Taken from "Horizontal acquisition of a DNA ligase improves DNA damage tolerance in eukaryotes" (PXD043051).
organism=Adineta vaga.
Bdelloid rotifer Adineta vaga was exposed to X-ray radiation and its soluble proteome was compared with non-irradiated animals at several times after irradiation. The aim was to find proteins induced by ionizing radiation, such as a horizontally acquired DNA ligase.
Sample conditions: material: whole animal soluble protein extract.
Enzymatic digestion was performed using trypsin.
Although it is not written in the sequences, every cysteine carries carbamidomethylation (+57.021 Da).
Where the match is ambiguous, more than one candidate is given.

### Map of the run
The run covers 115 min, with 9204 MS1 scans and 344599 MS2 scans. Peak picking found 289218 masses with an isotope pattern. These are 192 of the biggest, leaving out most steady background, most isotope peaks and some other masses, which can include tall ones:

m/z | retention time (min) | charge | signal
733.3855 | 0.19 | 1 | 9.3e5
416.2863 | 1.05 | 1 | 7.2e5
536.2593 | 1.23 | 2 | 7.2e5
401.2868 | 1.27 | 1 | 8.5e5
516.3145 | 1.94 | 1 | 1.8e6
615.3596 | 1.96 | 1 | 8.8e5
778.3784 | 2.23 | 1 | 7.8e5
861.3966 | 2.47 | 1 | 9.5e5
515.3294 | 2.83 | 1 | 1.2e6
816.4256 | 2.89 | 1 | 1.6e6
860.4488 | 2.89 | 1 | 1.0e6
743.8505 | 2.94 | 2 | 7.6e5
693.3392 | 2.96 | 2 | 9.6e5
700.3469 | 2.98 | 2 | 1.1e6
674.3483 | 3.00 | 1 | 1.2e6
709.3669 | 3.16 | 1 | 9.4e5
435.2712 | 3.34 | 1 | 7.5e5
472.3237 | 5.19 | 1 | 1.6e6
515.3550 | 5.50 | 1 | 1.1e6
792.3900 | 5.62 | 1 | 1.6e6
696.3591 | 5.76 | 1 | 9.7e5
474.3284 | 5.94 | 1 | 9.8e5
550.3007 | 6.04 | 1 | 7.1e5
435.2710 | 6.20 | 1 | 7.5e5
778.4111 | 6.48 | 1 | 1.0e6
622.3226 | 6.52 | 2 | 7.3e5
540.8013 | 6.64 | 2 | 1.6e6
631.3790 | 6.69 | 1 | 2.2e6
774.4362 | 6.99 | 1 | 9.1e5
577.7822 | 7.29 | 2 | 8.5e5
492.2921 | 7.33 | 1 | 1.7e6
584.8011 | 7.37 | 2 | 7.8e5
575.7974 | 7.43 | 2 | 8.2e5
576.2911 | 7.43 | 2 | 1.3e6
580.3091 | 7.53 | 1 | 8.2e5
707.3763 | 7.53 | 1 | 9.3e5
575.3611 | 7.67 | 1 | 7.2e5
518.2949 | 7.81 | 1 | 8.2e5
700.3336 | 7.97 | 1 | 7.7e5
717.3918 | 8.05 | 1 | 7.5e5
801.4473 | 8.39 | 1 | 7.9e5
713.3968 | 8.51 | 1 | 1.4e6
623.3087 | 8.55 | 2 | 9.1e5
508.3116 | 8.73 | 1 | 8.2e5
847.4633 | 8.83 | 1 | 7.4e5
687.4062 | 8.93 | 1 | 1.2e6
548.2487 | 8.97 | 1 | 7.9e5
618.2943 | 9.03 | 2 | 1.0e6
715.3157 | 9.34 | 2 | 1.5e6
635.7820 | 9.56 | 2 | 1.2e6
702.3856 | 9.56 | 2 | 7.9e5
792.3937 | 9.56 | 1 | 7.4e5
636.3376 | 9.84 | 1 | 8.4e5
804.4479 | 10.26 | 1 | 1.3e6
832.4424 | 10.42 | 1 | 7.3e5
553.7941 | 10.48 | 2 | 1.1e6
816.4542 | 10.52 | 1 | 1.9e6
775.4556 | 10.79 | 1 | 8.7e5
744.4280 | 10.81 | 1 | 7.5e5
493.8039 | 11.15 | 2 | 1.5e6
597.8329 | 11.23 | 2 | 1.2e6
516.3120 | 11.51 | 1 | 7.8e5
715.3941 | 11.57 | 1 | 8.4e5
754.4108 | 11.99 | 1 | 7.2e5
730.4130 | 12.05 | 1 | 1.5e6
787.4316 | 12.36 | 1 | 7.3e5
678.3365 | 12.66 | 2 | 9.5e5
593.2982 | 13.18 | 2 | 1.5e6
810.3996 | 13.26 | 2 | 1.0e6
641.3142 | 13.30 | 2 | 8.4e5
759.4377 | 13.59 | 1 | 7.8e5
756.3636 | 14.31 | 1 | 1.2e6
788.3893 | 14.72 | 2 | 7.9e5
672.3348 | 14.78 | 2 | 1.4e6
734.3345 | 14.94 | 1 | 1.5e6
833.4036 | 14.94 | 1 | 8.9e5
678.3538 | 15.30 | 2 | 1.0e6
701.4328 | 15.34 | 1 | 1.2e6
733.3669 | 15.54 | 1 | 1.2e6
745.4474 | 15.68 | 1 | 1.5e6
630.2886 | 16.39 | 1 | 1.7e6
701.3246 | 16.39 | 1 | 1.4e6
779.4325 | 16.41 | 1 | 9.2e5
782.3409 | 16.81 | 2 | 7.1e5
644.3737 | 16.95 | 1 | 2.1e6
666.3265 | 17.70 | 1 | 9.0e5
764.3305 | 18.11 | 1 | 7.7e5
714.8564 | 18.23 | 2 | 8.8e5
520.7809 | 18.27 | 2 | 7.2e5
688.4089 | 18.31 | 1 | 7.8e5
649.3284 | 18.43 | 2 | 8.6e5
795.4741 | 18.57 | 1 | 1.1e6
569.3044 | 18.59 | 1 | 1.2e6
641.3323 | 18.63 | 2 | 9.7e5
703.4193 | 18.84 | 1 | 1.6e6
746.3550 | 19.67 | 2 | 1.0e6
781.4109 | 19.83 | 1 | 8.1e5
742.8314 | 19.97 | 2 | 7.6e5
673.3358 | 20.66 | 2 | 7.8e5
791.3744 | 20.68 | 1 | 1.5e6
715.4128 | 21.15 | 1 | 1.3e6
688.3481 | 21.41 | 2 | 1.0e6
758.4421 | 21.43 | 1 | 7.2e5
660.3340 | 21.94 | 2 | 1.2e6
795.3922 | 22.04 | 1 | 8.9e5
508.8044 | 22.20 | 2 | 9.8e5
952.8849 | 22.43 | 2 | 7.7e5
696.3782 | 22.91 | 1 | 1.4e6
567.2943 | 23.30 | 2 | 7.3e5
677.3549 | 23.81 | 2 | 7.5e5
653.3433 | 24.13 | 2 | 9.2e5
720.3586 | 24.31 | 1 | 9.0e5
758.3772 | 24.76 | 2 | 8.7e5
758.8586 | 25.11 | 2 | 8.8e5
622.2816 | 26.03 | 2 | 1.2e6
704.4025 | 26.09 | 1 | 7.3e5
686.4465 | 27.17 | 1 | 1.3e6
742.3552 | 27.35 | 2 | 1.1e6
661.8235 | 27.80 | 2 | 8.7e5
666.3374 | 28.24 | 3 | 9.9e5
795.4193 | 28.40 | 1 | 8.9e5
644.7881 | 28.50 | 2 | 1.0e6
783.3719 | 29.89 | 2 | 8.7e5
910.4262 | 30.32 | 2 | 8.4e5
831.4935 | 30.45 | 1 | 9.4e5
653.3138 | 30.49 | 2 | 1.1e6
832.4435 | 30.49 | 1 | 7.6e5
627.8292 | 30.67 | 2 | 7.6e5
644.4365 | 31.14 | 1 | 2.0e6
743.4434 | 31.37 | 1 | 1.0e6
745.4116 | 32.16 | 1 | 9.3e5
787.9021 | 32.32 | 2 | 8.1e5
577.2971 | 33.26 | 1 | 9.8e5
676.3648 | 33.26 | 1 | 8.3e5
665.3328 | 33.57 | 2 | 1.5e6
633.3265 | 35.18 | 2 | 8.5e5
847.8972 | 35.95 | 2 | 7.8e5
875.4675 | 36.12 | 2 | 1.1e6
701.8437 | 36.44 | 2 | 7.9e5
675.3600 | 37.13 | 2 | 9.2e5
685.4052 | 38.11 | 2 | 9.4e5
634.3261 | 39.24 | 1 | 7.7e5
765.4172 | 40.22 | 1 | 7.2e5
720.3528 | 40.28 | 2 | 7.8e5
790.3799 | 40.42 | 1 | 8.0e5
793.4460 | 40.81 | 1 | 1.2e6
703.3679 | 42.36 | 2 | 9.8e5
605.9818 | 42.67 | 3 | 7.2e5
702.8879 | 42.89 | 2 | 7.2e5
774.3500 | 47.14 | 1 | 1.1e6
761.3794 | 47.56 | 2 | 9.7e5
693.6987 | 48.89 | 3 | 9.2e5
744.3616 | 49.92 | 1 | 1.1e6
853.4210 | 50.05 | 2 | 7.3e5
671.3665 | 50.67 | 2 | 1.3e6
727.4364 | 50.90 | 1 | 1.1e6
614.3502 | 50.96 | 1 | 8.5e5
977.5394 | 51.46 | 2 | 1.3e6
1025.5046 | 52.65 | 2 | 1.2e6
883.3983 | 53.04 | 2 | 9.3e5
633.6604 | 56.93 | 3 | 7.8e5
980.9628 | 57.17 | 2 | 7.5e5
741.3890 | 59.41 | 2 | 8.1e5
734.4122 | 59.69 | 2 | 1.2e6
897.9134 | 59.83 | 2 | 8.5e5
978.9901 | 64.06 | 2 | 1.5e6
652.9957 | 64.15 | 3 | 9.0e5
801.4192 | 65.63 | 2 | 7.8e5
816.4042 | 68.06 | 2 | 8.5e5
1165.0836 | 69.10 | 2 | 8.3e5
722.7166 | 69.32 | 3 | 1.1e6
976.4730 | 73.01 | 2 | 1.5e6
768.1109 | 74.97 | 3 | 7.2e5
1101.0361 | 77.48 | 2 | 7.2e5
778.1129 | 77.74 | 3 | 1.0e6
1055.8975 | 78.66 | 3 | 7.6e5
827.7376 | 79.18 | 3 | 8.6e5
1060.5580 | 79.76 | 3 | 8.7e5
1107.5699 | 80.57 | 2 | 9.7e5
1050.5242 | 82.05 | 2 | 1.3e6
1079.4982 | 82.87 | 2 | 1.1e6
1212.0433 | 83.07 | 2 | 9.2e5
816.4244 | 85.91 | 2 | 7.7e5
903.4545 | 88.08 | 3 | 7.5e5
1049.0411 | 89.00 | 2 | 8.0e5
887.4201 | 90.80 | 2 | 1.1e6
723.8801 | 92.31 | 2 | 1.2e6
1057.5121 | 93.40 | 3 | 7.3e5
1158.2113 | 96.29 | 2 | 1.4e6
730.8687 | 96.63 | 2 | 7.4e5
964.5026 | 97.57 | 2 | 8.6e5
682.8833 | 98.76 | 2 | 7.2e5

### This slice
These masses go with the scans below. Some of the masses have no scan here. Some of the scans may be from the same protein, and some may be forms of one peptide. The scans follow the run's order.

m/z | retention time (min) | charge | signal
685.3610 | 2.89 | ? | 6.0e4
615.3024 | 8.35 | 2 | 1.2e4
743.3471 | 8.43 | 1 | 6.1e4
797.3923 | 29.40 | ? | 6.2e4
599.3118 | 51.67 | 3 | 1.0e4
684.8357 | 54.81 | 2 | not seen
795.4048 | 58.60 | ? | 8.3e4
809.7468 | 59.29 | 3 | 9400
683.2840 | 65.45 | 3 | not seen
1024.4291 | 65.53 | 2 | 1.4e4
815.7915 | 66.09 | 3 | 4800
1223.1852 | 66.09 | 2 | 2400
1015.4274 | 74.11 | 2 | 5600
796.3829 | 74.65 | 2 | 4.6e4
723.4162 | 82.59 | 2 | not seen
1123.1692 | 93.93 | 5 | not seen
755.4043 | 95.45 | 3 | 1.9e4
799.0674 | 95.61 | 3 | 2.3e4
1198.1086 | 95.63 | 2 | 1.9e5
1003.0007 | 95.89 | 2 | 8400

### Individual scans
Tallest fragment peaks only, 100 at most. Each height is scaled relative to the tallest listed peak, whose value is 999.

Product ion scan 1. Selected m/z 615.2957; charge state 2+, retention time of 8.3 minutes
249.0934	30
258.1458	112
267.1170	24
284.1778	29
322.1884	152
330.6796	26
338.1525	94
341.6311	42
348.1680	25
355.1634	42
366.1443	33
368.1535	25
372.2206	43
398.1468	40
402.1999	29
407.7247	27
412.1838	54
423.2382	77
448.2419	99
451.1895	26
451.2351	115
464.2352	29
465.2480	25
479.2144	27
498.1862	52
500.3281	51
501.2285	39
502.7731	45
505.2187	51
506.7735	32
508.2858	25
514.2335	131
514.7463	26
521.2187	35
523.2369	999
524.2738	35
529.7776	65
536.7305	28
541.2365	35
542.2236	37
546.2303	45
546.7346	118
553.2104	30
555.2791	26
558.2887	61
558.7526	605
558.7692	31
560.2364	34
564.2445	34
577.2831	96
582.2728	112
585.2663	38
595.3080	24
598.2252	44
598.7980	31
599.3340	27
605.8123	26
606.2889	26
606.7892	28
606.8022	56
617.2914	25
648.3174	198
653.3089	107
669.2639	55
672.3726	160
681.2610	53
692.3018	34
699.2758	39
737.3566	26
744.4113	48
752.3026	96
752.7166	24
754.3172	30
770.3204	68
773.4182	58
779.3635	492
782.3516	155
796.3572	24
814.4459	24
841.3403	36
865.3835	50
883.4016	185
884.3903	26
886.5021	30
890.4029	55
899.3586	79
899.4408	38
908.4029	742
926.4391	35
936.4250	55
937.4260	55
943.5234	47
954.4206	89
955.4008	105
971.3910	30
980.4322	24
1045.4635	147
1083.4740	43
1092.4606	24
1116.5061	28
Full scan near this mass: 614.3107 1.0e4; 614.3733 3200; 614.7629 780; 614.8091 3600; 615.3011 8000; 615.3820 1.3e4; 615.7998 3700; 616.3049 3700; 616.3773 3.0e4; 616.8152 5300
Best candidate: IAHEMAETAEK (99%)
Annotation:
448.2419,y4
577.2831,y5
648.3174,y6
779.3635,y7
908.4029,y8
1045.4635,y9
523.2369,y9(2+)
1116.5061,y10
558.7526,y10(2+)
322.1884,b3
451.2351,b4
582.2728,b5
653.3089,b6
782.3516,b7
883.4016,b8
1083.4740,b10
258.1458,y2-H2O
890.4029,y8-H2O
514.2335,y9-H2O(2+)
865.3835,b8-H2O
936.4250,b9-H2O
423.2382,a4
606.2889,precursor-H2O(2+)
606.7892,precursor-NH3(2+)
398.1468,internal HEM
937.4260,b9-H2O 13C

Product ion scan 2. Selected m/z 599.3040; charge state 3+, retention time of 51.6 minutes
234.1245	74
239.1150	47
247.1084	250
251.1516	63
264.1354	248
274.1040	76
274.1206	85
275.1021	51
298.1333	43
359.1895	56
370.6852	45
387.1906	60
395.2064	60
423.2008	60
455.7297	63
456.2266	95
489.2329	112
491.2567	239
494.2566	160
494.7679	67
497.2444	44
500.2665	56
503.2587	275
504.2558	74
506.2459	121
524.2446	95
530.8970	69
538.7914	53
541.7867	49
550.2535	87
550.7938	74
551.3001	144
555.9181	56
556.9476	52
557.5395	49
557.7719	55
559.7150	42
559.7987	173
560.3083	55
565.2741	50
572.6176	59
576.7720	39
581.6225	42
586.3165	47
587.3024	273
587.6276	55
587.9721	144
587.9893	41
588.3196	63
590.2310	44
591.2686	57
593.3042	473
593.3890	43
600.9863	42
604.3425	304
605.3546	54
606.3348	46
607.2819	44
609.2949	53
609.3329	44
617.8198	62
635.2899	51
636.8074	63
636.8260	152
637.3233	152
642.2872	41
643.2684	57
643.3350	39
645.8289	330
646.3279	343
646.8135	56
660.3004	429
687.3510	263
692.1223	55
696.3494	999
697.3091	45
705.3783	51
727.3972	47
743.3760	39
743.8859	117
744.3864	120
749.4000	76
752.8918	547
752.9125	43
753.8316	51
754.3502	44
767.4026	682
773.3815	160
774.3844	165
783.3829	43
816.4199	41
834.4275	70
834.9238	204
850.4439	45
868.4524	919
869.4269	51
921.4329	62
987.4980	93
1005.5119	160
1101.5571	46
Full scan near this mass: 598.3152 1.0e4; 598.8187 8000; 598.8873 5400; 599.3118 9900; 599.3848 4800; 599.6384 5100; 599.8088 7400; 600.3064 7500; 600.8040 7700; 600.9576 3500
Best candidate: no confident match

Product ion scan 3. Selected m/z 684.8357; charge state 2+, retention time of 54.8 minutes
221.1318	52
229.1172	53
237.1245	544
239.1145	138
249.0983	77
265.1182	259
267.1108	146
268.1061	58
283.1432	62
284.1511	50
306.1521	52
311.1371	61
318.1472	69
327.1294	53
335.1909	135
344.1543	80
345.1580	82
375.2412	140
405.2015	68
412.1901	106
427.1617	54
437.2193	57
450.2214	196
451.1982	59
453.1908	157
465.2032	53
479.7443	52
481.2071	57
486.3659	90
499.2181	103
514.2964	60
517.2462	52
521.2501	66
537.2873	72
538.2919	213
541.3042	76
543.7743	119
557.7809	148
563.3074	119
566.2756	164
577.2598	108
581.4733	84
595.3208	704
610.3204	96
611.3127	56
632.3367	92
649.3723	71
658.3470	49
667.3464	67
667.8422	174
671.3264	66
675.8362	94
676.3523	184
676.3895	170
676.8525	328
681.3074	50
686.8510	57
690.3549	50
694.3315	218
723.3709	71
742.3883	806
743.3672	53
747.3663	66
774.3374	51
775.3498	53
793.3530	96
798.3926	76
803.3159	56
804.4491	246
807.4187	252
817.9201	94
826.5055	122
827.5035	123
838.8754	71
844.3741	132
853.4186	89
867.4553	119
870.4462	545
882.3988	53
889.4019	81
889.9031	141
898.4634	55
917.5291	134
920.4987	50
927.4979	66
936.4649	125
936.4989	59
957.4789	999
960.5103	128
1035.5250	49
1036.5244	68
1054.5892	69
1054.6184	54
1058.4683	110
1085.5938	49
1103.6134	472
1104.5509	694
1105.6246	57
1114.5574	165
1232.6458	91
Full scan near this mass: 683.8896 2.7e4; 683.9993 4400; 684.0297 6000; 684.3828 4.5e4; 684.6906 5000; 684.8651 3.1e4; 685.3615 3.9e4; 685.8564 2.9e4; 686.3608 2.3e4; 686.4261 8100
Best candidate: TYFSQFGYVTR (99%)
Annotation:
538.2919,y4
595.3208,y5
742.3883,y6
870.4462,y7
957.4789,y8
1104.5509,y9
265.1182,b2
412.1901,b3
499.2181,b4
774.3374,b6
853.4186,y7-NH3
543.7743,y9-H2O(2+)
481.2071,b4-H2O
237.1245,a2

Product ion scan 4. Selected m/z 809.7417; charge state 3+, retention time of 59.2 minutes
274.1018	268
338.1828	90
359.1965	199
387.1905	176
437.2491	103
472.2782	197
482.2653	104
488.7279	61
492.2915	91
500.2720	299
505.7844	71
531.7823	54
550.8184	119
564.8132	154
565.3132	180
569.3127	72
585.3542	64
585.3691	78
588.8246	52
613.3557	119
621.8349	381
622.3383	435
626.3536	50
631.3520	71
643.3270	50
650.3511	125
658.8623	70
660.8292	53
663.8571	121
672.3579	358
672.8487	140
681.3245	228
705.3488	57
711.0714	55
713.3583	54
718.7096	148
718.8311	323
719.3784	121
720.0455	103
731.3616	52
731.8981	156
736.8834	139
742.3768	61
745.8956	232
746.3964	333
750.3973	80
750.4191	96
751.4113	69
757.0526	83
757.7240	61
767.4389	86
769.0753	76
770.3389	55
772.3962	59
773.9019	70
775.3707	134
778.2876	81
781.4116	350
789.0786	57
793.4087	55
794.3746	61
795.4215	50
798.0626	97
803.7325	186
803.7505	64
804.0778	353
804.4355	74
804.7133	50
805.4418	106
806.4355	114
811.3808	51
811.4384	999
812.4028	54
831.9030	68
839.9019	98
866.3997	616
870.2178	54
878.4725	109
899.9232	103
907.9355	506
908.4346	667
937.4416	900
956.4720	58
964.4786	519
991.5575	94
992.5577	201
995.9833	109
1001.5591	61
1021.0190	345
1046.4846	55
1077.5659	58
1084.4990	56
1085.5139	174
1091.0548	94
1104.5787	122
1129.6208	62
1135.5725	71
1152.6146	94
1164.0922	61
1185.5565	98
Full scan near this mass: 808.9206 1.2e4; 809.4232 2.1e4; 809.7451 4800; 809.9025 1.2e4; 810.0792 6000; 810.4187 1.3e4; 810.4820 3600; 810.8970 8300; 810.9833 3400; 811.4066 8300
Best candidate: unassigned

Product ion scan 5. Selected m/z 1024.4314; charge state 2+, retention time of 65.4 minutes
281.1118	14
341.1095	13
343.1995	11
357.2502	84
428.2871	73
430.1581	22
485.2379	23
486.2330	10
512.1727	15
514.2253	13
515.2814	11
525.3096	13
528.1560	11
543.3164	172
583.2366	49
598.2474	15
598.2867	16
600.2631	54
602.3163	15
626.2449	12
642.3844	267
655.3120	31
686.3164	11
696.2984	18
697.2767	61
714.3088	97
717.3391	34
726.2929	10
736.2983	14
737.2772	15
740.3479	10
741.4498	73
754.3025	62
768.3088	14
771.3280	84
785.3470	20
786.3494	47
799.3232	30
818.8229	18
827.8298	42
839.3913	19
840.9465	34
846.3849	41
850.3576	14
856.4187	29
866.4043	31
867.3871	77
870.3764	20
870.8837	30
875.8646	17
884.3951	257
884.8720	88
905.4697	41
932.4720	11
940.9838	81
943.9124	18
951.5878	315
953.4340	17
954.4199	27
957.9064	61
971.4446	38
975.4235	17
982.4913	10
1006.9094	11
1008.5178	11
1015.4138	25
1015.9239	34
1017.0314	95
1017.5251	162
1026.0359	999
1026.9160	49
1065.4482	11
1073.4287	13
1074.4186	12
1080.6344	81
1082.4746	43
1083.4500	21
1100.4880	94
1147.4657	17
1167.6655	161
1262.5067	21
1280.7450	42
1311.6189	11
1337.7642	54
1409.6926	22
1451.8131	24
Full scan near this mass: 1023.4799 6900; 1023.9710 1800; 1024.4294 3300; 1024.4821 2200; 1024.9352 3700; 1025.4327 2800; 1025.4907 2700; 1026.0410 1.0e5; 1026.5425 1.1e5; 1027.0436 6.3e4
Best candidate: KKEESDEEGDDMGFGLFD (90%)
Annotation:
281.1118,y2
598.2867,y5
655.3120,y6
786.3494,y7
1073.4287,y10
515.2814,b4
602.3163,b5
717.3391,b6
846.3849,b7
975.4235,b8
1147.4657,b10
1262.5067,b11
697.2767,b12(2+)
799.3232,b14(2+)
827.8298,b15(2+)
957.9064,b17(2+)
818.8229,b15-H2O(2+)
875.8646,b16-NH3(2+)
1015.4138,precursor-H2O(2+)
1015.9239,precursor-NH3(2+)

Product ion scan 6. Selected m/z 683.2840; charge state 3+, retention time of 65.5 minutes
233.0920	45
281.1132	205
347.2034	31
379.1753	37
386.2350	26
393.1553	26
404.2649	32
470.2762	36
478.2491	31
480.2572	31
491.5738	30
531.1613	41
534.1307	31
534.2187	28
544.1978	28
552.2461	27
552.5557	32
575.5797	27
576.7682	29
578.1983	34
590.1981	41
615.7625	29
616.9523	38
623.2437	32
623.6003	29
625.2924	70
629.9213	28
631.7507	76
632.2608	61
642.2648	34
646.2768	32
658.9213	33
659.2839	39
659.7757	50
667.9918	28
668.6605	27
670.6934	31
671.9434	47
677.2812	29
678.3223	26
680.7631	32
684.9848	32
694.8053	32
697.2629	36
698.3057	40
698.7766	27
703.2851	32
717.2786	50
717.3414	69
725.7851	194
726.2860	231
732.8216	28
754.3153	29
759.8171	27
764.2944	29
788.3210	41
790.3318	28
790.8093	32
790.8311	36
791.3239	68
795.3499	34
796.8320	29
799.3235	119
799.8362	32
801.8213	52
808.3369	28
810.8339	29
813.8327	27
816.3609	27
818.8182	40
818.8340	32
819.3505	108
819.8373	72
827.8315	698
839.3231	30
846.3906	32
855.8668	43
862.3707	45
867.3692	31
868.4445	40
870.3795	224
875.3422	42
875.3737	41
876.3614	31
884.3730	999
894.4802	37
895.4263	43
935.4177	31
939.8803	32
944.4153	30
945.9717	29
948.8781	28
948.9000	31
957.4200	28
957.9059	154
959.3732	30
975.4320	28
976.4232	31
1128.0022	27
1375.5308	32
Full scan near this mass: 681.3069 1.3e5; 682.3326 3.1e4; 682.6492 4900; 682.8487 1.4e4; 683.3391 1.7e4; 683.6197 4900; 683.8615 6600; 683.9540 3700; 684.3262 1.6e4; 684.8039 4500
Same neutral mass as scan 5, at another charge and at about the same time. Shared peaks include scan 5's b6, b7, b8, b12(2+), b14(2+), b15(2+), b17(2+) and y2.
Best candidate: KKEESDEEGDDMGFGLFD (99%)
Annotation:
281.1132,y2
386.2350,b3
717.3414,b6
846.3906,b7
975.4320,b8
631.7507,b11(2+)
697.2629,b12(2+)
725.7851,b13(2+)
799.3235,b14(2+)
827.8315,b15(2+)
884.3730,b16(2+)
957.9059,b17(2+)
957.4200,b8-H2O
623.2437,b11-NH3(2+)
1375.5308,b12-H2O
717.2786,b13-NH3(2+)
790.8093,b14-NH3(2+)
818.8182,b15-H2O(2+)
875.3737,b16-H2O(2+)
948.9000,b17-H2O(2+)
677.2812,precursor-H2O(3+)
726.2860,b13(2+) 13C

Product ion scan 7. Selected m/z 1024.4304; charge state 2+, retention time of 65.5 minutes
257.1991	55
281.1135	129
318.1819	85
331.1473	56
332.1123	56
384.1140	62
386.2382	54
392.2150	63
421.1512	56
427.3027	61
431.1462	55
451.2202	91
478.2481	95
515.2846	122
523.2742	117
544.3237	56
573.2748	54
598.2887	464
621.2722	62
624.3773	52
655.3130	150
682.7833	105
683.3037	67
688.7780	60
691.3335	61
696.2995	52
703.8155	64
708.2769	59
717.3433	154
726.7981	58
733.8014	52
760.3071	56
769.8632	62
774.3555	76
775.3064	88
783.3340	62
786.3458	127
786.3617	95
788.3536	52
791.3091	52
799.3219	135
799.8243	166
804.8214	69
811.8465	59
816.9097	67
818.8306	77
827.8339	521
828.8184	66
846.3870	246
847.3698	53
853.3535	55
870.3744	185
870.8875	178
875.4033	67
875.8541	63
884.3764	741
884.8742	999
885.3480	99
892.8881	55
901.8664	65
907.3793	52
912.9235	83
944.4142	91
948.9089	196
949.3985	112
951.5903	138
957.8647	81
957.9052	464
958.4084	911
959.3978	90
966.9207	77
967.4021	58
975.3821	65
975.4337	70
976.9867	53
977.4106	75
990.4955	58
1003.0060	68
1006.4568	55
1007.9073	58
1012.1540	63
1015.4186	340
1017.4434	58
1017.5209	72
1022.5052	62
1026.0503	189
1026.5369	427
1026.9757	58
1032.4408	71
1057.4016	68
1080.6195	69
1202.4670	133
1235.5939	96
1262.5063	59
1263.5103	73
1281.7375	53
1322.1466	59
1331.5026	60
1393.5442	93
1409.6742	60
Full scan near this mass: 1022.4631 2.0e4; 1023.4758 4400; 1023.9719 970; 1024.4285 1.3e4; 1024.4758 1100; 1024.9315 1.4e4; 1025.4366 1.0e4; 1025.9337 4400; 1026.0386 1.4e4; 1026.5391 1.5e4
The same precursor as scan 5 and at about the same time. Recurring here: scan 5's b11, b14(2+), b15(2+), b17(2+), y2, y5, y6 and y7.
Best candidate: KKEESDEEGDDMGFGLFD (99%)
Annotation:
281.1135,y2
451.2202,y4
598.2887,y5
655.3130,y6
786.3458,y7
1202.4670,y11
1331.5026,y12
257.1991,b2
386.2382,b3
515.2846,b4
717.3433,b6
846.3870,b7
975.4337,b8
1032.4408,b9
1262.5063,b11
1393.5442,b12
799.3219,b14(2+)
827.8339,b15(2+)
884.3764,b16(2+)
957.9052,b17(2+)
958.4084,b8-NH3
818.8306,b15-H2O(2+)
875.8541,b16-NH3(2+)
948.9089,b17-H2O(2+)
949.3985,b17-NH3(2+)
1015.4186,precursor-H2O(2+)
318.1819,internal FGL
332.1123,internal ESD
799.8243,b14(2+) 13C
884.8742,b16(2+) 13C
1263.5103,b11 13C

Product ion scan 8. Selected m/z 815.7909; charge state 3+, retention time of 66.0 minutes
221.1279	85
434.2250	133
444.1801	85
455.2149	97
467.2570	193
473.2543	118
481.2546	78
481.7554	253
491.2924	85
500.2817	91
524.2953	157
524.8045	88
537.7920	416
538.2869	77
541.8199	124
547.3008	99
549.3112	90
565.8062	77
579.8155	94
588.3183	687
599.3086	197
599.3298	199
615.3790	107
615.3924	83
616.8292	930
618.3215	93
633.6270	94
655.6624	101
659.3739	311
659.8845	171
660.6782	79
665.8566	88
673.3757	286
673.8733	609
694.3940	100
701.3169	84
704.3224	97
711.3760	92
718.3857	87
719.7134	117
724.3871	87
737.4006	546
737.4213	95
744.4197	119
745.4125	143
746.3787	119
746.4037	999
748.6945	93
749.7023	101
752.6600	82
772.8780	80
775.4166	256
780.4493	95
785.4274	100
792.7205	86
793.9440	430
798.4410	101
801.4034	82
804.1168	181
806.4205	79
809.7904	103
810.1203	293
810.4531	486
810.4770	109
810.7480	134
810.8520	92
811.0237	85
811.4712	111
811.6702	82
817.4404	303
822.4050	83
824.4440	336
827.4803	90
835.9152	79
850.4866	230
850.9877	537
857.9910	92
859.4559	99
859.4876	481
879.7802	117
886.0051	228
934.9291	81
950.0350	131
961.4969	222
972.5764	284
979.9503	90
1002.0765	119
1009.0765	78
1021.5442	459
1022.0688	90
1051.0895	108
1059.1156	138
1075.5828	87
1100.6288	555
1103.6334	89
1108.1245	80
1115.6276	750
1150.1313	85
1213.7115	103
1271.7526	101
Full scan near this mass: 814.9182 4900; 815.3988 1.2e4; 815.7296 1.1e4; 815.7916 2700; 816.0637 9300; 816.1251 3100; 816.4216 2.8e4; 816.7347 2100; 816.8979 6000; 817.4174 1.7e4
Best candidate: QSGGLRPQHLTGIQLLAQLSEAK (99%)
Annotation:
434.2250,y4
547.3008,y5
746.4037,y7
859.4876,y8
972.5764,y9
1100.6288,y10
1213.7115,y11
811.4712,y15(2+)
1002.0765,y18(2+)
1115.6276,y21(2+)
599.3298,b6
824.4440,b8
961.4969,b9
481.2546,b9(2+)
537.7920,b10(2+)
588.3183,b11(2+)
616.8292,b12(2+)
673.3757,b13(2+)
737.4006,b14(2+)
793.9440,b15(2+)
850.4866,b16(2+)
886.0051,b17(2+)
950.0350,b18(2+)
1150.1313,b22(2+)
541.8199,y10-H2O(2+)
806.4205,b8-H2O
785.4274,b15-NH3(2+)
809.7904,precursor-H2O(3+)
810.1203,precursor-NH3(3+)
810.4531,precursor-NH3(3+) 13C

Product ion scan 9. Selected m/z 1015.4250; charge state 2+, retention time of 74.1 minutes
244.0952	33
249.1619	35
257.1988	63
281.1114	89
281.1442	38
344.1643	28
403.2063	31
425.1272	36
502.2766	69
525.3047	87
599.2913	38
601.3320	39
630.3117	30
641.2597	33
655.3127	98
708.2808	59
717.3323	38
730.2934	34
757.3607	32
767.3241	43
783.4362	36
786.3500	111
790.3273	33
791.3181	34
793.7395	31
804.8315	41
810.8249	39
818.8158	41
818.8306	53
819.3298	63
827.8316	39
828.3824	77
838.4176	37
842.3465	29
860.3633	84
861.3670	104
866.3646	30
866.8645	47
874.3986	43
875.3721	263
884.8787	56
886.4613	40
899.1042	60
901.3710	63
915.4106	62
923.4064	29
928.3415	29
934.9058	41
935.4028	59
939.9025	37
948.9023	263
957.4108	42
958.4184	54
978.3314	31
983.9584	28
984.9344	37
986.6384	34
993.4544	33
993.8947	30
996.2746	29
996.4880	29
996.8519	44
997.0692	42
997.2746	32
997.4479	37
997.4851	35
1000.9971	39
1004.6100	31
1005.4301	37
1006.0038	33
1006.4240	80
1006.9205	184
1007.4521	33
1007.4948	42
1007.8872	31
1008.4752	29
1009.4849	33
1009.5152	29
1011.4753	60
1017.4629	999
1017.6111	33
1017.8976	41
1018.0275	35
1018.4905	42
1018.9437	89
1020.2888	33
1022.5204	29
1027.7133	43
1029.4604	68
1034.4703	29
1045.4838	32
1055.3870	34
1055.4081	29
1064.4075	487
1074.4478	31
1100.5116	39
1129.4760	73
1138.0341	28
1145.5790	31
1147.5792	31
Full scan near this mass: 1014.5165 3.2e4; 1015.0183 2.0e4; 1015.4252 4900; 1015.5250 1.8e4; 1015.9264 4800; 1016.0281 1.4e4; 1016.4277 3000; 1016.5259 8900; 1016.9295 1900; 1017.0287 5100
Best candidate: KKEESDE(-18.01)EGDDMGFGLFD (25%); alternatively KKEES(-18.01)DEEGDDMGFGLFD (15%); alternatively KKEESD(-18.01)EEGDDMGFGLFD (15%); alternatively KKE(-18.01)ESDEEGDDMGFGLFD (10%)
The site of the modification is ambiguous.
Annotation, assuming the first:
281.1114,y2
655.3127,y6
786.3500,y7
901.3710,y8
257.1988,b2
717.3323,b6
828.3824,b7
957.4108,b8
1129.4760,b10
790.3273,b14(2+)
818.8306,b15(2+)
875.3721,b16(2+)
948.9023,b17(2+)
1055.4081,y10-H2O
708.2808,b13-NH3(2+)
866.3646,b16-H2O(2+)
866.8645,b16-NH3(2+)
939.9025,b17-H2O(2+)
1006.4240,precursor-H2O(2+)
1006.9205,precursor-NH3(2+)
819.3298,b15(2+) 13C

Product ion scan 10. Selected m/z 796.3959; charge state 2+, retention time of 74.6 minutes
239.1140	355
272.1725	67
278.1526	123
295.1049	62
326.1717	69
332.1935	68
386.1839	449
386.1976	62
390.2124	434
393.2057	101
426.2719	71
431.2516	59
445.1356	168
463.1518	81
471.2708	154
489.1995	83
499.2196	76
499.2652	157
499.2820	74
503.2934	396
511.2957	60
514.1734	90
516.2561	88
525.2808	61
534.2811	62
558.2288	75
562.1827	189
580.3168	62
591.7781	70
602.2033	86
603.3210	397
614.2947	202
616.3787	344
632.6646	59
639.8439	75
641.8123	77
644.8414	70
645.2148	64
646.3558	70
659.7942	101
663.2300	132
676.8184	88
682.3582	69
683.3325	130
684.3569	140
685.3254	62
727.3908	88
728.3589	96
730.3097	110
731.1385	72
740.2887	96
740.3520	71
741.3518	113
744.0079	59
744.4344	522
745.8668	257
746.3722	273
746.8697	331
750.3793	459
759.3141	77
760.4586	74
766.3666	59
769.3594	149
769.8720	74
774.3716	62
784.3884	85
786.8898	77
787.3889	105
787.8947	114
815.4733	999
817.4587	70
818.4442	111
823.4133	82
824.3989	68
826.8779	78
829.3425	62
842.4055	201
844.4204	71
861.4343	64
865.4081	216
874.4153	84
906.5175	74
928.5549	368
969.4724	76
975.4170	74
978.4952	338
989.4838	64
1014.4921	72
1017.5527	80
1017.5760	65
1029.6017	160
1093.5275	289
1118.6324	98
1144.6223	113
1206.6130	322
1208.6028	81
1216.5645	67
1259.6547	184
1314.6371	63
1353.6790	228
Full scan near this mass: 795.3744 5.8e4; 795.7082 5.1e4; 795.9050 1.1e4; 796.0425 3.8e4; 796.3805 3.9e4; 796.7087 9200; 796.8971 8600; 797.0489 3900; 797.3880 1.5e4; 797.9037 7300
Best candidate: THFIDIDFPEVMK (99%)
Annotation:
278.1526,y2
603.3210,y5
750.3793,y6
865.4081,y7
978.4952,y8
1093.5275,y9
1206.6130,y10
1353.6790,y11
745.8668,y12(2+)
239.1140,b2
386.1839,b3
499.2652,b4
614.2947,b5
727.3908,b6
842.4055,b7
989.4838,b8
1314.6371,b11
824.3989,b7-H2O
471.2708,a4
787.3889,precursor-H2O(2+)
787.8947,precursor-NH3(2+)
326.1717,internal PEV
489.1995,internal DFPE
746.3722,y12(2+) 13C
746.8697,y12(2+) 13C2

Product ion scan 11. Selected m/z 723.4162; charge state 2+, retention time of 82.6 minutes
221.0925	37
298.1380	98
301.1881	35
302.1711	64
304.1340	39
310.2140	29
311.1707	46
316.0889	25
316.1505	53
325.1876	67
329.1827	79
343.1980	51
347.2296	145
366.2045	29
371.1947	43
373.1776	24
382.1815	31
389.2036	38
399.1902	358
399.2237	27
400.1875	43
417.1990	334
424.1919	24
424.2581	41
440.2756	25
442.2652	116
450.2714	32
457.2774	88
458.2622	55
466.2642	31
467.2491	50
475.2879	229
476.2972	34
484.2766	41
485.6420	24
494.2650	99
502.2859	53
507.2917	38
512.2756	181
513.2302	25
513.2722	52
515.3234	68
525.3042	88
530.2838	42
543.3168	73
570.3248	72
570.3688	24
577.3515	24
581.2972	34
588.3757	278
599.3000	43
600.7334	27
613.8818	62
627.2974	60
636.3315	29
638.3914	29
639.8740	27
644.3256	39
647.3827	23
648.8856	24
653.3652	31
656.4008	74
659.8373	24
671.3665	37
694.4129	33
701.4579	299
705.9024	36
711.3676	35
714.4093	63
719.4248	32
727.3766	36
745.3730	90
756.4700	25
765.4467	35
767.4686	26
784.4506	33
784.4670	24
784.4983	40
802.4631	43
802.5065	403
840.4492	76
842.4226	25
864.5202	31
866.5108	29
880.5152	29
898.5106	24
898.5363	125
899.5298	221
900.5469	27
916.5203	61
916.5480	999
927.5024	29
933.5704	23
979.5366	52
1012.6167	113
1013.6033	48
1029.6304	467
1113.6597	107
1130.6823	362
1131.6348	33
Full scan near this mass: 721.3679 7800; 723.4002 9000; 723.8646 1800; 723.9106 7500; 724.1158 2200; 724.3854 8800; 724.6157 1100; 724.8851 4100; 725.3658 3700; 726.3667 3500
Best candidate: DSLTLNTLLQTVK (99%)
Annotation:
347.2296,y3
475.2879,y4
588.3757,y5
701.4579,y6
802.5065,y7
916.5480,y8
1029.6304,y9
515.3234,y9(2+)
1130.6823,y10
316.1505,b3
417.1990,b4
530.2838,b5
644.3256,b6
745.3730,b7
457.2774,y4-H2O
458.2622,y4-NH3
784.4983,y7-H2O
898.5363,y8-H2O
899.5298,y8-NH3
1113.6597,y10-NH3
298.1380,b3-H2O
399.1902,b4-H2O
512.2756,b5-H2O
627.2974,b6-NH3
840.4492,b8-H2O
389.2036,a4
502.2859,a5
714.4093,precursor-H2O(2+)
302.1711,internal SLT
311.1707,internal TLN-H2O
325.1876,internal LQT-H2O
329.1827,internal TLN
343.1980,internal LQT
442.2652,internal LTLN

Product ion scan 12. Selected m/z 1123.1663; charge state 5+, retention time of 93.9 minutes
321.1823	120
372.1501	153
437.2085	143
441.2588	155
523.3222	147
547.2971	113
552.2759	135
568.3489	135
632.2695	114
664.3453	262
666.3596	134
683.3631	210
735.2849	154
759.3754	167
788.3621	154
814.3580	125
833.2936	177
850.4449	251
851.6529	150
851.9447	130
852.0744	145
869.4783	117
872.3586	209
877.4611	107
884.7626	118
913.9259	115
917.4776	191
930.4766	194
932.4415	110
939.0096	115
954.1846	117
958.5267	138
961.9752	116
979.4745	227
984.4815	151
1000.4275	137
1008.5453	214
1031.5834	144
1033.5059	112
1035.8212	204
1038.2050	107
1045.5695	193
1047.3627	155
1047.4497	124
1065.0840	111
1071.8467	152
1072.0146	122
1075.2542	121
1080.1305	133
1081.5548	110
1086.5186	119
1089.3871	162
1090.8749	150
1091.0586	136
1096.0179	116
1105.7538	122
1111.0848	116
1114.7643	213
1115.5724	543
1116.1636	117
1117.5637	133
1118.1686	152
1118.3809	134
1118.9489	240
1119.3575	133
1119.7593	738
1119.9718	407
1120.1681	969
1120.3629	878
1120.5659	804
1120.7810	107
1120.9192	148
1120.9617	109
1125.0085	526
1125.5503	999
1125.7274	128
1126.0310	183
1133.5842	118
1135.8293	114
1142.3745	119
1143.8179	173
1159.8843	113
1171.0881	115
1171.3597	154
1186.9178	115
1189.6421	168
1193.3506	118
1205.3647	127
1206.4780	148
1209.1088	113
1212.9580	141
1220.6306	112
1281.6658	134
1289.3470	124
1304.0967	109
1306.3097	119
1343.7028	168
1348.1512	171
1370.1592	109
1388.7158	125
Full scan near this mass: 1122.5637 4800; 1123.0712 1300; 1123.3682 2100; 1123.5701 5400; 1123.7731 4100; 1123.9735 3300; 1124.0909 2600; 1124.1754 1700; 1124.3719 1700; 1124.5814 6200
Best candidate: no peptide assigned

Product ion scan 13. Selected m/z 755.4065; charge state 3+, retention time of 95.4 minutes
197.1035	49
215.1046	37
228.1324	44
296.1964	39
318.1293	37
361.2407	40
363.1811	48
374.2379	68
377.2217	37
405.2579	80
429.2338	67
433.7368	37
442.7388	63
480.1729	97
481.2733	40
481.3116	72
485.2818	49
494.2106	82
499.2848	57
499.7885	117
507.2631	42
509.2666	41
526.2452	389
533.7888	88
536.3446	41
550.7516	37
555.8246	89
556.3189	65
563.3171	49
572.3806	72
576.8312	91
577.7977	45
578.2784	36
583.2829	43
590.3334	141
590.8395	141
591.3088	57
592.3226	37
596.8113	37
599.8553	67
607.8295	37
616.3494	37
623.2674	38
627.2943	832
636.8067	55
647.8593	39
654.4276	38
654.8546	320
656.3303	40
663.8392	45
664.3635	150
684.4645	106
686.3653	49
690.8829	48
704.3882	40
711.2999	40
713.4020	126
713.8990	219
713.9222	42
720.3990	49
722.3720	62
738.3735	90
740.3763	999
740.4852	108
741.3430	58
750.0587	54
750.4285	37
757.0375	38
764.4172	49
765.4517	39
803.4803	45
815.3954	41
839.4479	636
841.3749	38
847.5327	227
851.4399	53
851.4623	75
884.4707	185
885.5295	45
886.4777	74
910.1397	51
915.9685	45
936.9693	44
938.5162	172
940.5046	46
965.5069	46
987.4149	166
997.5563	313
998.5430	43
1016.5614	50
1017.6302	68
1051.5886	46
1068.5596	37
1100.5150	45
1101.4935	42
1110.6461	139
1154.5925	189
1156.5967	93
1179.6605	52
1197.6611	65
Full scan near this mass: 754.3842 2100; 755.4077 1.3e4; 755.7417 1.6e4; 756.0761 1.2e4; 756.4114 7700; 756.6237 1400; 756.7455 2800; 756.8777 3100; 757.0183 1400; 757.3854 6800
Best candidate: VDETKPTLLISEVVLTYMGR (90%)
Annotation:
363.1811,y3
526.2452,y4
627.2943,y5
740.3763,y6
839.4479,y7
938.5162,y8
1154.5925,y10
577.7977,y10(2+)
690.8829,y12(2+)
215.1046,b2
884.4707,b8
442.7388,b8(2+)
997.5563,b9
499.2848,b9(2+)
1110.6461,b10
555.8246,b10(2+)
1197.6611,b11
713.4020,b13(2+)
722.3720,y6-H2O
1016.5614,y18-H2O(2+)
433.7368,b8-H2O(2+)
1179.6605,b11-H2O
590.3334,b11-H2O(2+)
654.8546,b12-H2O(2+)
704.3882,b13-H2O(2+)
429.2338,internal ISEV
590.8395,b11-H2O(2+) 13C
713.8990,b13(2+) 13C

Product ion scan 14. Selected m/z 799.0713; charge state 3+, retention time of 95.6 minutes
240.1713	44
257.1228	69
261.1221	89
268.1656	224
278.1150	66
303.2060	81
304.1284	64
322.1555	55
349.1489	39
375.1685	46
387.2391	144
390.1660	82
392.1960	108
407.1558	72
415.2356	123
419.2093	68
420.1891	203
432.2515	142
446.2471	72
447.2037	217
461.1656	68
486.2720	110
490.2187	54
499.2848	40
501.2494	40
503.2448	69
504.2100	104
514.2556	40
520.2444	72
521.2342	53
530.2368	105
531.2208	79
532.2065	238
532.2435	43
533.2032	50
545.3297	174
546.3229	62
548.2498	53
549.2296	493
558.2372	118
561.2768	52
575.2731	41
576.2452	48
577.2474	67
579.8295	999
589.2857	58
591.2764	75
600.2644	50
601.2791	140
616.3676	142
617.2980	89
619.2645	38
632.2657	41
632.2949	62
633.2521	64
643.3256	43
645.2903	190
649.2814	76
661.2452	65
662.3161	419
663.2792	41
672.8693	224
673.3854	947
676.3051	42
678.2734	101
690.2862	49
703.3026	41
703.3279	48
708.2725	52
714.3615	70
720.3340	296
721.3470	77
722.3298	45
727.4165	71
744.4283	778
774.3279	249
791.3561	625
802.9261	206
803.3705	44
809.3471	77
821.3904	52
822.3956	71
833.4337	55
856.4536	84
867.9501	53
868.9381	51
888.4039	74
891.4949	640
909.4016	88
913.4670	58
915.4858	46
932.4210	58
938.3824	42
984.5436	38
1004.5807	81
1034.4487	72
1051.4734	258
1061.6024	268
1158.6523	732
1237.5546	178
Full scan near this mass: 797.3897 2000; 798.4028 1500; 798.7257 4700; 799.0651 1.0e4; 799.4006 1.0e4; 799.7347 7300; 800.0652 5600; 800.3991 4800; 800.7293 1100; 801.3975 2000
Best candidate: AANYEIEPYWPGLFAGALEGVK (99%)
Annotation:
303.2060,y3
432.2515,y4
545.3297,y5
616.3676,y6
673.3854,y7
744.4283,y8
891.4949,y9
446.2471,y9(2+)
1004.5807,y10
1061.6024,y11
1158.6523,y12
579.8295,y12(2+)
672.8693,y13(2+)
802.9261,y15(2+)
257.1228,b3
420.1891,b4
549.2296,b5
662.3161,b6
791.3561,b7
888.4039,b8
1051.4734,b9
1237.5546,b10
915.4858,y17-NH3(2+)
531.2208,b5-H2O
532.2065,b5-NH3
645.2903,b6-NH3
774.3279,b7-NH3
1034.4487,b9-NH3
392.1960,a4
521.2342,a5
261.1221,internal PY
268.1656,internal PGL
278.1150,internal NY
349.1489,internal ANY
390.1660,internal EPY
407.1558,internal NYE
415.2356,internal PGLF
447.2037,internal PYW
486.2720,internal PGLFA
520.2444,internal NYEI
576.2452,internal EPYW
601.2791,internal PYWPG
714.3615,internal PYWPGL

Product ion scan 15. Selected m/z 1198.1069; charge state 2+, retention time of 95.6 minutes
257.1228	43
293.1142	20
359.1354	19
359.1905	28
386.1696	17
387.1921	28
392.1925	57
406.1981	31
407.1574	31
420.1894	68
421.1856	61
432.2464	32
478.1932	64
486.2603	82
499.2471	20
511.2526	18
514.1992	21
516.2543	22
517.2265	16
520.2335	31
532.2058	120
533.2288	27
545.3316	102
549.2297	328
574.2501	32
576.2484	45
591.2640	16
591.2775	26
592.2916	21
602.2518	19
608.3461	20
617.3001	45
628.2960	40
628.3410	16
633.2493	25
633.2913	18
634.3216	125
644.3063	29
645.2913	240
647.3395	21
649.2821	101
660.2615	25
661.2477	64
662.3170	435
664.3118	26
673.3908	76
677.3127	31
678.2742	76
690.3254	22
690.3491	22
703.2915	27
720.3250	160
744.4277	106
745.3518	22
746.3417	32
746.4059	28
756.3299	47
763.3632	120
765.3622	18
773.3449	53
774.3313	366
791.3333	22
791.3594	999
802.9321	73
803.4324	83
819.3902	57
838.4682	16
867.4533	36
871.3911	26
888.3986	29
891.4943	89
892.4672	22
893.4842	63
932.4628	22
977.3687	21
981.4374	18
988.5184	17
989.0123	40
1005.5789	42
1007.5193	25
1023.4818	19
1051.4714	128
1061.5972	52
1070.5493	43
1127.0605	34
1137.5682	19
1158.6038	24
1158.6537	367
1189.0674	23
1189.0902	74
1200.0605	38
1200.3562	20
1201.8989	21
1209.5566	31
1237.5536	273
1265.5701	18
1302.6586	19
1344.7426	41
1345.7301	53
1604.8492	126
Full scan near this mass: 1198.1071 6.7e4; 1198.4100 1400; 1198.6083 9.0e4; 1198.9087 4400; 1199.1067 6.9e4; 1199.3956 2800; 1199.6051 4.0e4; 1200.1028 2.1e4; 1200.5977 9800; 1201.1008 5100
Same neutral mass as scan 14, in a different charge state and at about the same time. Recurring here: scan 14's y4, y5, y7, y8, y9, y11, y12 and y15(2+).
Best candidate: AANYEIEPYWPGLFAGALEGVK (99%)
Annotation:
432.2464,y4
545.3316,y5
673.3908,y7
744.4277,y8
891.4943,y9
1061.5972,y11
1158.6537,y12
1344.7426,y13
1604.8492,y15
802.9321,y15(2+)
867.4533,y16(2+)
988.5184,y18(2+)
1127.0605,y20(2+)
257.1228,b3
420.1894,b4
549.2297,b5
662.3170,b6
791.3594,b7
1051.4714,b9
1237.5536,b10
532.2058,b5-NH3
644.3063,b6-H2O
645.2913,b6-NH3
773.3449,b7-H2O
774.3313,b7-NH3
871.3911,b8-NH3
392.1925,a4
634.3216,a6
763.3632,a7
1023.4818,a9
1209.5566,a10
1189.0902,precursor-H2O(2+)
293.1142,internal YE
406.1981,internal YEI
407.1574,internal NYE
478.1932,internal ANYE
576.2484,internal EPYW
803.4324,y15(2+) 13C
989.0123,y18(2+) 13C

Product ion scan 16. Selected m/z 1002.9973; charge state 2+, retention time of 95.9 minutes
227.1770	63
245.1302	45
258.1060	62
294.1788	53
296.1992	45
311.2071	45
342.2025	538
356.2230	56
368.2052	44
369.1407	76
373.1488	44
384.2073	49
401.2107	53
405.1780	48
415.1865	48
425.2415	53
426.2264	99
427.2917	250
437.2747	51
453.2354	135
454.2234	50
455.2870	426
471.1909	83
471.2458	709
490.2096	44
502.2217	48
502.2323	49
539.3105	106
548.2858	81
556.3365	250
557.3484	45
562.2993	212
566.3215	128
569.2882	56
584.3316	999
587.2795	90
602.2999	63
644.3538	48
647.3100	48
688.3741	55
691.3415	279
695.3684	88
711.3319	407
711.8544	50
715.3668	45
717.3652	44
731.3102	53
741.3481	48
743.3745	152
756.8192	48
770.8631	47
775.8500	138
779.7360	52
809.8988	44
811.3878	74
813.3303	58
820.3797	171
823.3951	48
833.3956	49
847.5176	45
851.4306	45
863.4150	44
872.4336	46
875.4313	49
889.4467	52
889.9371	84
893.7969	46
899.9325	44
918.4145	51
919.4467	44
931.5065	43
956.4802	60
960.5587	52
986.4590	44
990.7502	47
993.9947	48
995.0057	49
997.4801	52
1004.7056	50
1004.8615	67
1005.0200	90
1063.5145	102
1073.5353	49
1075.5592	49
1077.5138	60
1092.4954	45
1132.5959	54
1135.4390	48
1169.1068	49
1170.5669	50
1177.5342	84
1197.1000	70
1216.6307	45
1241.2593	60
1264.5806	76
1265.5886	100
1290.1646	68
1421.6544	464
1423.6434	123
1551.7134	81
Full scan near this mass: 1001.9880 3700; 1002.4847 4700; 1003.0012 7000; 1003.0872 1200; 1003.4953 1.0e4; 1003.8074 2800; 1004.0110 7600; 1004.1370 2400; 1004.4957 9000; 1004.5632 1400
Best candidate: IDLLEPFDEIEE(+14.02)WQSK (20%); alternatively IDLLEPFDEIEEWQSK(+14.02) (5%)
The site of the modification is ambiguous.
Annotation, assuming the first:
548.2858,y4
691.3415,y5
820.3797,y6
1177.5342,y9
1421.6544,y11
711.3319,y11(2+)
775.8500,y12(2+)
342.2025,b3
455.2870,b4
584.3316,b5
823.3951,y13-H2O(2+)
437.2747,b4-H2O
566.3215,b5-H2O
427.2917,a4
556.3365,a5
993.9947,precursor-H2O(2+)
471.2458,internal DLLE

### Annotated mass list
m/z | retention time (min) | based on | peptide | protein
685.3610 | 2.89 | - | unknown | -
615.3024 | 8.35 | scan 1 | IAHEMAETAEK | RNA 3'-terminal phosphate cyclase (A0A818WY99)
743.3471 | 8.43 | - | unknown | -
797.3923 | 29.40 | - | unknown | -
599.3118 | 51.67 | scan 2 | unknown | -
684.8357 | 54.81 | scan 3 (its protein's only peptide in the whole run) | TYFSQFGYVTR | RRM domain-containing protein (A0A818UZI5) (rests on one peptide)
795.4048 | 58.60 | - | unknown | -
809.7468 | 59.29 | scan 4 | unknown | -
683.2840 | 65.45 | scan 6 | KKEESDEEGDDMGFGLFD | Large ribosomal subunit protein P1 (A0A816CLV0)
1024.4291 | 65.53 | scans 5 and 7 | KKEESDEEGDDMGFGLFD | Large ribosomal subunit protein P1 (A0A816CLV0)
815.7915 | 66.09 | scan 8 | QSGGLRPQHLTGIQLLAQLSEAK | RNA 3'-terminal phosphate cyclase (A0A818WY99)
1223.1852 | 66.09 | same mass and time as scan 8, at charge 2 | QSGGLRPQHLTGIQLLAQLSEAK | RNA 3'-terminal phosphate cyclase (A0A818WY99)
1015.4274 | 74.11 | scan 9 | KKEESDE(-18.01)EGDDMGFGLFD (only a guess) | Large ribosomal subunit protein P1 (A0A816CLV0), if the peptide is right
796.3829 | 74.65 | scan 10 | THFIDIDFPEVMK | tRNA wybutosine-synthesizing protein 4 (A0A815J561)
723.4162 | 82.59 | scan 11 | DSLTLNTLLQTVK | tRNA wybutosine-synthesizing protein 4 (A0A815J561)
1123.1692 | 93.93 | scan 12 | unknown | -
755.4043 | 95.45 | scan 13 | VDETKPTLLISEVVLTYMGR | tRNA wybutosine-synthesizing protein 4 (A0A815J561)
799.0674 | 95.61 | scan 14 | AANYEIEPYWPGLFAGALEGVK | Large ribosomal subunit protein P1 (A0A816CLV0)
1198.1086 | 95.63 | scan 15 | AANYEIEPYWPGLFAGALEGVK | Large ribosomal subunit protein P1 (A0A816CLV0)
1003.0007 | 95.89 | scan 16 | IDLLEPFDEIEE(+14.02)WQSK (only a guess) | tRNA wybutosine-synthesizing protein 4 (A0A815J561), if the peptide is right

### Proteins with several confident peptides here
- Scans 1 and 8: 2 peptides of RNA 3'-terminal phosphate cyclase (IZO911_LOCUS30502, A0A818WY99, Adineta steineri). These scans cover residues 50-72 and 212-222 of its 385 residues.
- Scans 5, 6, 7, 14 and 15: 2 peptides of Large ribosomal subunit protein P1 (BJG266_LOCUS37330, A0A816CLV0, Adineta steineri). These scans cover residues 35-56 and 98-115 of its 115 residues. Scan 9 may belong here too.
- Scans 10, 11 and 13: 3 peptides of tRNA wybutosine-synthesizing protein 4 (XAT740_LOCUS32734, A0A815J561, Adineta ricciae). These scans cover residues 111-123 and 167-199 of its 1031 residues. Scan 16 may belong here too.